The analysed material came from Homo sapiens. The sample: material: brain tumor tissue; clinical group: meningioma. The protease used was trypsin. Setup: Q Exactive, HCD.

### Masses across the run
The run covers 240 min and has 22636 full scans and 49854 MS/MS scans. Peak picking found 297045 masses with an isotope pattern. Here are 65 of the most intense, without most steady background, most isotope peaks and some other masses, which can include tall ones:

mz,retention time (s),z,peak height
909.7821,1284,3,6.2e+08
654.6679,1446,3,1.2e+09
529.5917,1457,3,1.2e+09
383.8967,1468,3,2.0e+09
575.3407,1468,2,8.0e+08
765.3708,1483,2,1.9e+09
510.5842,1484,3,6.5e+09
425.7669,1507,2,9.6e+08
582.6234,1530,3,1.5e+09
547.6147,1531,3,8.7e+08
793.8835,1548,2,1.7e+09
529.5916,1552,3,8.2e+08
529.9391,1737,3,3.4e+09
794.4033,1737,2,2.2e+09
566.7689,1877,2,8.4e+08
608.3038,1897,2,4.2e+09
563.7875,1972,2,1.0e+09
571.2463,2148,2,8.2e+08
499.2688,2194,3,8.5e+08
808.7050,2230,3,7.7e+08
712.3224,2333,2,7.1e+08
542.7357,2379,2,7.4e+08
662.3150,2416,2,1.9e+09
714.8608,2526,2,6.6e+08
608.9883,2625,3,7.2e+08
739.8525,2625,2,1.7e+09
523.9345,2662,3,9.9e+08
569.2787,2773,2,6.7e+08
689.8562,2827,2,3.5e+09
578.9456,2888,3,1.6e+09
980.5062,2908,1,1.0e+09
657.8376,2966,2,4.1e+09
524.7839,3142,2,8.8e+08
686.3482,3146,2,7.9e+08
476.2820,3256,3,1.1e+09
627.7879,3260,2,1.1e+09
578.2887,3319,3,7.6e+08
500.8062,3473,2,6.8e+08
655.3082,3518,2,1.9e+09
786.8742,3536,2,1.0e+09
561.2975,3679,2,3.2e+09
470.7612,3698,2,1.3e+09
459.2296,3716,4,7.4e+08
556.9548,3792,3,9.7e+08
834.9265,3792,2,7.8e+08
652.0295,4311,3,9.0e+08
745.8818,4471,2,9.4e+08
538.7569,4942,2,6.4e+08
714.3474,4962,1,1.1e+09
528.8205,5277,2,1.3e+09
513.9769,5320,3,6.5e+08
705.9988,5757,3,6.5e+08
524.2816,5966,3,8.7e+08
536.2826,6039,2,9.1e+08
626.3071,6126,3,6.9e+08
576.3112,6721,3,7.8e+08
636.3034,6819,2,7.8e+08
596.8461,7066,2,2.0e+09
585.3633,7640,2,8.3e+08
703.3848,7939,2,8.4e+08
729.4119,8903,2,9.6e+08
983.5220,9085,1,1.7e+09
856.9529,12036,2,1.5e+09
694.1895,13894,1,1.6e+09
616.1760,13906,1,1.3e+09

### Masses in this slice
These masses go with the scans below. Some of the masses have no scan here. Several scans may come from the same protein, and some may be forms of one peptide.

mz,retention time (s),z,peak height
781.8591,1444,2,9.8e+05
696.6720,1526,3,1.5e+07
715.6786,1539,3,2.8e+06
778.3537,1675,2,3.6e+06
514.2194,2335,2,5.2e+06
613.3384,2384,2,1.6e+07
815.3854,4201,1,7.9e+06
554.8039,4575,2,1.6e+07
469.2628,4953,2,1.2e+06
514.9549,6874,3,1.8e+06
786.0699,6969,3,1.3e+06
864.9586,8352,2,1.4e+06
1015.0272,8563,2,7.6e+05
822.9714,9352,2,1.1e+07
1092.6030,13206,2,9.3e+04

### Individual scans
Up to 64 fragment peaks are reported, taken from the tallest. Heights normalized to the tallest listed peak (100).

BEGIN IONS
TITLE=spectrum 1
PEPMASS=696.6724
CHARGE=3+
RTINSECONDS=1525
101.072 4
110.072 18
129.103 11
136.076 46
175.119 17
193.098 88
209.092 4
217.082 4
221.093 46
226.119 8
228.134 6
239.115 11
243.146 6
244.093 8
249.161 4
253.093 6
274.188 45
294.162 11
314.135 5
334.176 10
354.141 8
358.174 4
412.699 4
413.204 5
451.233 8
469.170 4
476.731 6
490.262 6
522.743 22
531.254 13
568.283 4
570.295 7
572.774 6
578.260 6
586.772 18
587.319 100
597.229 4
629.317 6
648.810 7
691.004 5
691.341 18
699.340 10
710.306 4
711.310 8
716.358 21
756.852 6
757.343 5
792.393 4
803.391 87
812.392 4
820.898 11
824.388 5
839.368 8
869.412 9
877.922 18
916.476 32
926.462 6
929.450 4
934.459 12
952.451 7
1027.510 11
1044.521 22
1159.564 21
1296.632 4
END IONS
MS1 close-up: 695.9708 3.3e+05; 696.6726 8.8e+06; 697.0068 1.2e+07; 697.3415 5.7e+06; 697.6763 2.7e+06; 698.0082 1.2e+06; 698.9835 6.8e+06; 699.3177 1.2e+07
Annotation: 587.319 (y5+) | 193.098 (a2+) | 803.391 (y7+) | 136.076 (imm(Y)) | 221.093 (b2+) | 274.188 (y2+) | 916.476 (y8+) | 522.743 (b9++) | 1159.564 (y10+) | 716.358 (y6+) | 586.772 (b10++) | 691.341 (b6+) | 877.922 (y15++) | 110.072 (imm(H)) | 175.119 (y1+) | 934.459 (y16++) | 820.898 (y14++) | 294.162 (y5++) | 239.115 (internal-TH) | 1027.510 (y9-NH3+) | 699.340 (y12++) | 334.176 (b3+) | 869.412 (y15-NH3++) | 244.093 (internal-DQ) | 354.141 (internal-DTH) | 648.810 (y11++) | 570.295 (y5-NH3+) | 228.134 (internal-LN) | 578.260 (b10-NH3++) | 253.093 (internal-HD) | 490.262 (y4+) | 243.146 (internal-NK) | 756.852 (y13++) | 314.135 (internal-SEP) | 413.204 (internal-PSEV) | 691.004 (precursor-NH3+++) | 469.170 (internal-DTHD) | 358.174 (internal-NKD) | 792.393 (b7+) | 929.450 (b8+) | 217.082 (internal-DT) | 1296.632 (y11+) | 101.072 (imm(Q)) | 812.392 (y14-NH3++)
Possible identities:
1. GYLNKDTHDQLSEPSEVR | almost certain, 99%

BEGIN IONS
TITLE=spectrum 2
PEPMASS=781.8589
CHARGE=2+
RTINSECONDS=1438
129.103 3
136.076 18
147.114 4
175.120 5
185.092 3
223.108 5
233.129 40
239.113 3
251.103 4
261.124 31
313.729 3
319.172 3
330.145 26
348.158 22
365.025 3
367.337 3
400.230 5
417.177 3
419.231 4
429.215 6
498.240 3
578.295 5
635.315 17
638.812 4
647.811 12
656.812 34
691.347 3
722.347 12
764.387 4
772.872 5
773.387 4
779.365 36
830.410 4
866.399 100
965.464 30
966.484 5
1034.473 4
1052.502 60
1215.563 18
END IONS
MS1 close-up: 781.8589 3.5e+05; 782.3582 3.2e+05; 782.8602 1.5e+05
Annotation: 866.399 (y10+) | 1052.502 (y12+) | 233.129 (internal-PY-CO) | 779.365 (y9+) | 656.812 (y14++) | 261.124 (internal-PY) | 965.464 (y11+) | 330.145 (b3-H2O+) | 348.158 (b3+) | 136.076 (imm(Y)) | 1215.563 (y13+) | 635.315 (y7+) | 722.347 (y8+) | 647.811 (y14-H2O++) | 175.120 (y1+) | 223.108 (a2+) | 578.295 (y6+) | 1034.473 (y12-H2O+) | 251.103 (b2+) | 319.172 (y3+) | 185.092 (internal-SP)
Possible identities:
1. YSPYSVSGSGSTAGSR | almost certain, 99%

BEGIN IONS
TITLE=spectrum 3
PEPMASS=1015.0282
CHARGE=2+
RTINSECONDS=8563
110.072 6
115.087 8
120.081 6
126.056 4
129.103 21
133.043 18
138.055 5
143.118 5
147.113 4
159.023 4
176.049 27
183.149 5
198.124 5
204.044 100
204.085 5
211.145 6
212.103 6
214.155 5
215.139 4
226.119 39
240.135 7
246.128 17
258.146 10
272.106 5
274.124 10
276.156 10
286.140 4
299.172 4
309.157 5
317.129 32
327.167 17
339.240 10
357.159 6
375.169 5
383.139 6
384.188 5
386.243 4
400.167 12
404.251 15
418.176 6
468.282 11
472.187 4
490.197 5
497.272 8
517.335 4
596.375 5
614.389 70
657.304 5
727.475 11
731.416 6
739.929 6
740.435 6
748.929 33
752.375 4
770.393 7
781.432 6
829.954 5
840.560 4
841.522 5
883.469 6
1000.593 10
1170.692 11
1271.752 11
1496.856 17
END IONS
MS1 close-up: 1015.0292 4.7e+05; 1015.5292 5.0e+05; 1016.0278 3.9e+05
Annotation: 204.044 (b1+) | 614.389 (y5+) | 226.119 (internal-PQ) | 748.929 (y13++) | 317.129 (b2+) | 176.049 (a1+) | 129.103 (y1-H2O+) | 133.043 (imm(C(cam))) | 327.167 (internal-PQT) | 246.128 (internal-LC(+57.02)-CO) | 1496.856 (y13+) | 404.251 (y3+) | 400.167 (b3-H2O+) | 1170.692 (y10+) | 1271.752 (y11+) | 468.282 (internal-PLKE) | 727.475 (y6+) | 339.240 (internal-PLK) | 274.124 (internal-LC(+57.02)) | 1000.593 (y8+) | 276.156 (y2+) | 258.146 (y2-H2O+) | 497.272 (internal-PQTGL) | 740.435 (y13-H2O++ M+1) | 418.176 (b3+) | 211.145 (internal-LP) | 739.929 (y13-H2O++) | 596.375 (y5-H2O+) | 198.124 (internal-PQ-CO) | 657.304 (internal-PQTGLC(+57.02)) | 183.149 (internal-LP-CO) | 384.188 (internal-PQTG) | 309.157 (internal-PQT-H2O) | 840.560 (y7+) | 386.243 (y3-H2O+) | 147.113 (y1+) | 517.335 (y4+) | 215.139 (internal-IT)
Possible identities:
1. (+43.01)-C(+57.02)ITDPQTGLC(+57.02)LLPLKEK | highly likely, 90%

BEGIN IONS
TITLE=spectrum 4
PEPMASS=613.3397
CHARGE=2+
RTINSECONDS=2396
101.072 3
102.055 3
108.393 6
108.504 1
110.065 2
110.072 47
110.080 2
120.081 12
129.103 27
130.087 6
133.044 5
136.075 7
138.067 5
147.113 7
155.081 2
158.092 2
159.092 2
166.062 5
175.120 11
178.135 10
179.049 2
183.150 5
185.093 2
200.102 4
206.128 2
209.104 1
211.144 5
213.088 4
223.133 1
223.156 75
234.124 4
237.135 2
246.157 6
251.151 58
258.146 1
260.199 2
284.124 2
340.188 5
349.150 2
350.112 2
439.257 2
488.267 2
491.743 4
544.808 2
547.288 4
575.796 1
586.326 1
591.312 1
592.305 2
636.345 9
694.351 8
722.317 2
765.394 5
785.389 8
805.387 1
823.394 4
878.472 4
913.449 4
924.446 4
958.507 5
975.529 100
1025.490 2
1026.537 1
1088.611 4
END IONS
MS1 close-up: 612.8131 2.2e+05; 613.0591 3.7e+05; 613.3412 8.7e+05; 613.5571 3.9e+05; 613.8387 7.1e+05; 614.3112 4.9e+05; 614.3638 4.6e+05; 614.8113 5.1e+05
Annotation: 975.529 (y8+) | 223.156 (a2+) | 251.151 (b2+) | 110.072 (imm(H)) | 175.120 (y1+) | 636.345 (y5+) | 136.075 (imm(Y)) | 765.394 (y6+) | 958.507 (y8-NH3+) | 183.150 (internal-LP-CO) | 211.144 (internal-LP) | 340.188 (internal-PLE) | 1088.611 (y9+) | 878.472 (y7+) | 102.055 (imm(E)) | 101.072 (imm(Q)) | 158.092 (y1-NH3+) | 488.267 (y8++) | 439.257 (internal-PLEV) | 544.808 (y9++)
Possible identities:
1. HLPLEVAYQR | almost certain, 99%

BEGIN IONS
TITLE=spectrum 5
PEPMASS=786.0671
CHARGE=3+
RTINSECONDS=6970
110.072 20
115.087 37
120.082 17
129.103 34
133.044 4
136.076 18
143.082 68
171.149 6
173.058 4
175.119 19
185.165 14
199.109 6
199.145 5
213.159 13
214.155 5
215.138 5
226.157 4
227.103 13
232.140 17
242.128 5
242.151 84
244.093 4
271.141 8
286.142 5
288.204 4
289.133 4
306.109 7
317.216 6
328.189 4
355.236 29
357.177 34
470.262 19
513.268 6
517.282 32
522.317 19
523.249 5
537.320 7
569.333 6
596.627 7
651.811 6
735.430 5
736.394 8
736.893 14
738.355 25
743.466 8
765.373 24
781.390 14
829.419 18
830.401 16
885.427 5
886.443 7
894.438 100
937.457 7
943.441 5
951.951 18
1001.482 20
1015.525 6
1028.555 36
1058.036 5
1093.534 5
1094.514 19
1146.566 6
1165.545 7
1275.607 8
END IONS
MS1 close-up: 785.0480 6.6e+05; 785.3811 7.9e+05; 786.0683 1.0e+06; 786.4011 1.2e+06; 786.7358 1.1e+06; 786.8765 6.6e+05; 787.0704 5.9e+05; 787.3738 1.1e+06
Annotation: 894.438 (y15++) | 242.151 (b2+) | 143.082 (b1+) | 115.087 (a1+) | 129.103 (y1-H2O+) | 355.236 (b3+) | 1001.482 (y17++) | 829.419 (y6+) | 951.951 (y16++) | 136.076 (imm(Y)) | 781.390 (y13++) | 185.165 (internal-VI-CO) | 213.159 (internal-VI) | 227.103 (internal-PE) | 1275.607 (y10+) | 537.320 (y4+) | 937.457 (b17-NH3++) | 1015.525 (y8+) | 569.333 (b5+) | 199.109 (internal-PE-CO) | 513.268 (internal-PETGK) | 1146.566 (y9+) | 943.441 (y16-NH3++) | 885.427 (y15-H2O++) | 1058.036 (y18++) | 214.155 (a2+) | 328.189 (internal-IVD)
Possible identities:
1. (+43.01)-VVIVDPETGKEMSVYEAYRK | highly likely, 85%
2. something unlisted | less likely, 15%

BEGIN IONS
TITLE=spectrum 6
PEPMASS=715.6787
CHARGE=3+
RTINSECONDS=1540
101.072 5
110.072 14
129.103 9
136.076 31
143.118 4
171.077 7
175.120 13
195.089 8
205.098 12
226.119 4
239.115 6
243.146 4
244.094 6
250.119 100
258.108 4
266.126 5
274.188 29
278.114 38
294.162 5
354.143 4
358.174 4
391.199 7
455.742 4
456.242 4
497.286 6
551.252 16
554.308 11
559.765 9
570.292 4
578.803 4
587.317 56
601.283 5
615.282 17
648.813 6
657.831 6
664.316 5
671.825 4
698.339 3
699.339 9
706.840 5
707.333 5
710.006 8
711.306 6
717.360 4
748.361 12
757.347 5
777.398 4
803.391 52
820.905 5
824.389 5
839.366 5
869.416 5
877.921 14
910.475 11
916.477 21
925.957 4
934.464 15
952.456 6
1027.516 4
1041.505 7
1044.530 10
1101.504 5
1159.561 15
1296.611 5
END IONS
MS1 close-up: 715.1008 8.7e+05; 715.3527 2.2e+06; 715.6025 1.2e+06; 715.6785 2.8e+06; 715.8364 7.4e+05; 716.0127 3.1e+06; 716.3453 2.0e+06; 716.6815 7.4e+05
Compared with scan 1, the neutral mass is about 57.02 Da heavier. Shared peaks include scan 1's y8+, y10+, y11+, y11++, y12++, y14++, y15++ and y16++. Moved by the same mass, divided by the ion's charge: scan 1's b2+ to 278.114, b3+ to 391.199, b6+ to 748.361, b9++ to 551.252, b10++ to 615.282.
Annotation: 250.119 (a2+) | 587.317 (y5+) | 803.391 (y7+) | 278.114 (b2+) | 136.076 (imm(Y)) | 274.188 (y2+) | 916.477 (y8+) | 615.282 (b10++) | 551.252 (b9++) | 934.464 (y16++) | 1159.561 (y10+) | 110.072 (imm(H)) | 877.921 (y15++) | 175.120 (y1+) | 748.361 (b6+) | 1044.530 (y9+) | 699.339 (y12++) | 710.006 (precursor-NH3+++) | 391.199 (b3+) | 239.115 (internal-TH) | 244.094 (internal-DQ) | 648.813 (y11++) | 294.162 (y5++) | 820.905 (y14++) | 1101.504 (b9+) | 101.072 (imm(Q)) | 869.416 (y15-NH3++) | 1296.611 (y11+) | 1027.516 (y9-NH3+) | 925.957 (y16-NH3++) | 358.174 (internal-NKD) | 570.292 (y5-NH3+) | 671.825 (b11++) | 354.143 (internal-DTH) | 243.146 (internal-NK)
Possible identities:
1. (+57.02)-GYLNKDTHDQLSEPSEVR | more likely than not, 70%
2. something unlisted | less likely, 30%

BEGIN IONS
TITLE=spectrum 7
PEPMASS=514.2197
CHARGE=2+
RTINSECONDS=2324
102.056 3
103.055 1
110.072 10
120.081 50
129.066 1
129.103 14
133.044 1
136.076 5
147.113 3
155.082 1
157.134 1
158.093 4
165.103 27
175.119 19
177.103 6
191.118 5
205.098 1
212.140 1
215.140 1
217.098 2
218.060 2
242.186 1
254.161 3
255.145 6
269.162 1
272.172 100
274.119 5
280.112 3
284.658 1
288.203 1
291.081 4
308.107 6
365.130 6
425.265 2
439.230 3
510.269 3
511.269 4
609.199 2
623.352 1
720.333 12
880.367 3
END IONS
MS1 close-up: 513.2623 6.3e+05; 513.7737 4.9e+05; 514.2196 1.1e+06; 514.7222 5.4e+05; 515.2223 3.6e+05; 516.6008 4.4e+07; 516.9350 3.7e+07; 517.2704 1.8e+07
Annotation: 272.172 (y2+) | 120.081 (imm(F)) | 175.119 (y1+) | 720.333 (y6+) | 255.145 (y2-NH3+) | 365.130 (b3+) | 177.103 (internal-GF-CO) | 308.107 (b2+) | 158.093 (y1-NH3+) | 280.112 (a2+) | 102.056 (imm(E)) | 254.161 (y2-H2O+) | 880.367 (y7+) | 218.060 (internal-C(+57.02)G) | 205.098 (internal-GF) | 133.044 (imm(C(cam)))
Possible identities:
1. FC(+57.02)GFEDPR | almost certain, 98%

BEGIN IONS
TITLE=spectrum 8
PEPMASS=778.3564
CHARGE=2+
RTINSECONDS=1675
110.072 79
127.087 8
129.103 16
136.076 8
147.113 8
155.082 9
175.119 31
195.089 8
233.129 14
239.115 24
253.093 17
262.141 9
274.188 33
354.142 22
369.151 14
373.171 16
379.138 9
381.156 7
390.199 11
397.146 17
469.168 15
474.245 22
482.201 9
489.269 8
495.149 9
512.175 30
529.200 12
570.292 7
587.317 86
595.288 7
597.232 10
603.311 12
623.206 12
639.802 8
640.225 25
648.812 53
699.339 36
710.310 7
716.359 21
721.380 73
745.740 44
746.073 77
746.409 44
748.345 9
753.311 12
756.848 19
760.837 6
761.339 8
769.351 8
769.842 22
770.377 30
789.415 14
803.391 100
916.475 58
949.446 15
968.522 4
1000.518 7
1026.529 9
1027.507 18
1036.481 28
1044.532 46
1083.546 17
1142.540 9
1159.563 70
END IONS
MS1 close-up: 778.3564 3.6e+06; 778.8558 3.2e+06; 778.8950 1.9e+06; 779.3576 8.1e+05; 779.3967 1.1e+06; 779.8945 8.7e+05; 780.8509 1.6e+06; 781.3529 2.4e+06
Against scan 1, the neutral mass is about 532.30 Da lighter. Recurring here: that scan's y2+, y5+, y6+, y7+, y8+, y10+, y11++ and y12++. Shifted by that mass: scan 1's b8+ to 397.146 (b3+ here).
Annotation: 803.391 (y7+) | 587.317 (y5+) | 110.072 (imm(H)) | 1159.563 (y10+) | 916.475 (y8+) | 648.812 (y11++) | 1044.532 (y9+) | 699.339 (y12++) | 274.188 (y2+) | 175.119 (y1+) | 512.175 (b4+) | 239.115 (internal-TH) | 354.142 (internal-THD) | 769.842 (precursor-NH3++) | 716.359 (y6+) | 1027.507 (y9-NH3+) | 253.093 (internal-HD) | 397.146 (b3+) | 369.151 (a3+) | 623.206 (b5-NH3+) | 753.311 (b6+) | 482.201 (internal-THDQ) | 1026.529 (y9-H2O+) | 1142.540 (y10-NH3+) | 379.138 (b3-H2O+) | 769.351 (precursor-H2O++) | 639.802 (y11-H2O++) | 570.292 (y5-NH3+)
Possible identities:
1. (+43.01)-DTHDQLSEPSEVR | highly likely, 90%

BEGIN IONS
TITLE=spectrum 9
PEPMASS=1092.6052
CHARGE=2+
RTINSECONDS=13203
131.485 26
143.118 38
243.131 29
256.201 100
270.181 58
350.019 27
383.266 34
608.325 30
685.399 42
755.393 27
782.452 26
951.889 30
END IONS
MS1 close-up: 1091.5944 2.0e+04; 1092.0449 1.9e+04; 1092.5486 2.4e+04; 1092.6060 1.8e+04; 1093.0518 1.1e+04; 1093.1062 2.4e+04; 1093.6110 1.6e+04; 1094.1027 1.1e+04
Annotation: 270.181 (b2+) | 685.399 (y6+) | 383.266 (b3+) | 782.452 (b7+)
Possible identities:
1. (+43.01)-LLLEAQAATGFLLDPVKGER | less likely, 35%
2. something unlisted | more likely than not, 65%

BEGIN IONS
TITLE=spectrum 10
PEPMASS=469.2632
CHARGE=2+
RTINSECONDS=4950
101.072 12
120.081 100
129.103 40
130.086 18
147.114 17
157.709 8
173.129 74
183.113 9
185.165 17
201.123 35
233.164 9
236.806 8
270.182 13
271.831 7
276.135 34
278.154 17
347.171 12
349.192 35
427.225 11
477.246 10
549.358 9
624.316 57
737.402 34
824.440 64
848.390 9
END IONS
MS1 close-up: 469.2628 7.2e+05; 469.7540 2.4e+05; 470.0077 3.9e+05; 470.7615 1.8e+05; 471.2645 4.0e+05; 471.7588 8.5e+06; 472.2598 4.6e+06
Annotation: 120.081 (imm(F)) | 173.129 (a2+) | 824.440 (y7+) | 624.316 (y5+) | 129.103 (y1-H2O+) | 201.123 (b2+) | 349.192 (y3+) | 737.402 (y6+) | 276.135 (internal-FQ) | 130.086 (y1-NH3+) | 147.114 (y1+) | 278.154 (y2+) | 347.171 (internal-FQA) | 101.072 (imm(Q)) | 477.246 (y4+) | 183.113 (b2-H2O+)
Possible identities:
1. ISLFQAMK | almost certain, 99%

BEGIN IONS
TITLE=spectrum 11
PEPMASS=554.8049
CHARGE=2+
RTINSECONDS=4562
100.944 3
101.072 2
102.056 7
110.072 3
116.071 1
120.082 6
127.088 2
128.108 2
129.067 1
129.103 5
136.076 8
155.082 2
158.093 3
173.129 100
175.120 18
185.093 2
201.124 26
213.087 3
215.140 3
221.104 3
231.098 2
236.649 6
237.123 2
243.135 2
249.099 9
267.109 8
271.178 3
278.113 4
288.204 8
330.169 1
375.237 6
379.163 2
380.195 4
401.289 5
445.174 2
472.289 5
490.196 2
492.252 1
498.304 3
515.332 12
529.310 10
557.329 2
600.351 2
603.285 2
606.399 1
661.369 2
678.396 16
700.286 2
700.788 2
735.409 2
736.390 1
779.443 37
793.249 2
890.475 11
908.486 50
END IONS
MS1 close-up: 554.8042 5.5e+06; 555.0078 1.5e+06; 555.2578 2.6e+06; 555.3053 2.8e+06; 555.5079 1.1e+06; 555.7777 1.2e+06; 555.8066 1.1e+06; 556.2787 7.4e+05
Annotation: 173.129 (a2+) | 908.486 (y7+) | 779.443 (y6+) | 201.124 (b2+) | 175.120 (y1+) | 678.396 (y5+) | 515.332 (y4+) | 890.475 (y7-H2O+) | 136.076 (imm(Y)) | 288.204 (y2+) | 102.056 (imm(E)) | 401.289 (y3+) | 278.113 (internal-YN) | 215.140 (internal-LE-CO) | 498.304 (y4-NH3+) | 213.087 (internal-ET-H2O) | 271.178 (y2-NH3+) | 158.093 (y1-NH3+) | 379.163 (internal-TYN) | 231.098 (internal-ET) | 661.369 (y5-NH3+) | 243.135 (internal-LE) | 330.169 (b3+)
Possible identities:
1. SLETYNLLR | almost certain, 99%

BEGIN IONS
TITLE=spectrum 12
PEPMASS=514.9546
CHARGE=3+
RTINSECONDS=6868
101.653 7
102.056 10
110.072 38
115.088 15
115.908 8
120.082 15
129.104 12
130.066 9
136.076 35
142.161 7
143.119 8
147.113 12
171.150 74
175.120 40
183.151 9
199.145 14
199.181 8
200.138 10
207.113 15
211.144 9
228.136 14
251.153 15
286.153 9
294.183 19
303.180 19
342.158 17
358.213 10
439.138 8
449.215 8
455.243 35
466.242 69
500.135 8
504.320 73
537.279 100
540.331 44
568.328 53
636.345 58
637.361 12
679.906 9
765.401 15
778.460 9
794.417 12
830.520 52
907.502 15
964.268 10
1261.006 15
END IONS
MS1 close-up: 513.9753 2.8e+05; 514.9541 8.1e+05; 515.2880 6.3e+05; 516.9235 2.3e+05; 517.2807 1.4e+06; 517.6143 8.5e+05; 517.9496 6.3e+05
Compared with scan 4, the neutral mass is about 317.18 Da heavier. Shared peaks include scan 4's y1+, y5+ and y6+. Shifted by that mass: that scan's b2+ to 568.328 (b5+ here).
Annotation: 537.279 (y4+) | 466.242 (y3+) | 636.345 (y5+) | 568.328 (b5+) | 540.331 (a5+) | 175.120 (y1+) | 110.072 (imm(H)) | 136.076 (imm(Y)) | 455.243 (b4+) | 303.180 (y2+) | 342.158 (internal-GFH) | 907.502 (b8+) | 251.153 (internal-HL) | 120.082 (imm(F)) | 765.401 (y6+) | 102.056 (imm(E)) | 183.151 (internal-LP-CO) | 778.460 (b7+) | 211.144 (internal-LP) | 286.153 (y2-NH3+) | 449.215 (y3-NH3+) | 143.119 (a2+)
Possible identities:
1. LGFHLPLEVAYQR | almost certain, 99%

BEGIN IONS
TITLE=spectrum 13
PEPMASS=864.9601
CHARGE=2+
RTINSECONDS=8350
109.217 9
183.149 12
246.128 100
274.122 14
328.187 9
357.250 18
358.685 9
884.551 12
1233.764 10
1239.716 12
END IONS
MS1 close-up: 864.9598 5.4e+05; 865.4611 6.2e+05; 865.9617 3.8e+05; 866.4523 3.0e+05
Annotation: 246.128 (a2+) | 357.250 (y3+) | 274.122 (b2+) | 1239.716 (y11+)
Possible identities:
1. C(+57.02)ITDPQTGLC(+57.02)LLPLK | about even, 60%
2. something unlisted | about even, 40%

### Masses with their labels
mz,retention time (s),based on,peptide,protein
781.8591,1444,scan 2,YSPYSVSGSGSTAGSR,PLEC
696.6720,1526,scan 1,GYLNKDTHDQLSEPSEVR,PLEC
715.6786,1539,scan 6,(+57.02)-GYLNKDTHDQLSEPSEVR (uncertain),"PLEC, if the peptide is right"
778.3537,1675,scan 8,(+43.01)-DTHDQLSEPSEVR,PLEC
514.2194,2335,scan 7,FC(+57.02)GFEDPR,PLEC
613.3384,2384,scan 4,HLPLEVAYQR,PLEC
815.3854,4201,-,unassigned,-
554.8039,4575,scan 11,SLETYNLLR,PLEC
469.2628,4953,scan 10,ISLFQAMK,PLEC
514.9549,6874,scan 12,LGFHLPLEVAYQR,PLEC
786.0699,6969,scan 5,(+43.01)-VVIVDPETGKEMSVYEAYRK,PLEC
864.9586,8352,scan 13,C(+57.02)ITDPQTGLC(+57.02)LLPLK (uncertain),"PLEC, if the peptide is right"
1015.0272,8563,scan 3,(+43.01)-C(+57.02)ITDPQTGLC(+57.02)LLPLKEK,PLEC
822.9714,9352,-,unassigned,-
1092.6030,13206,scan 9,(+43.01)-LLLEAQAATGFLLDPVKGER (only a guess),"PLEC, if the peptide is right"

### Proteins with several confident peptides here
- Scans 1, 2, 3, 4, 5, 7, 8, 10, 11 and 12: 10 peptides of Plectin (PLEC, Q15149). These scans cover residues 3796-3804, 3917-3924, 3951-3981, 4245-4261, 4278-4297, 4493-4500 and 4612-4627 of its 4684 residues. Scans 6, 9 and 13 may belong here too.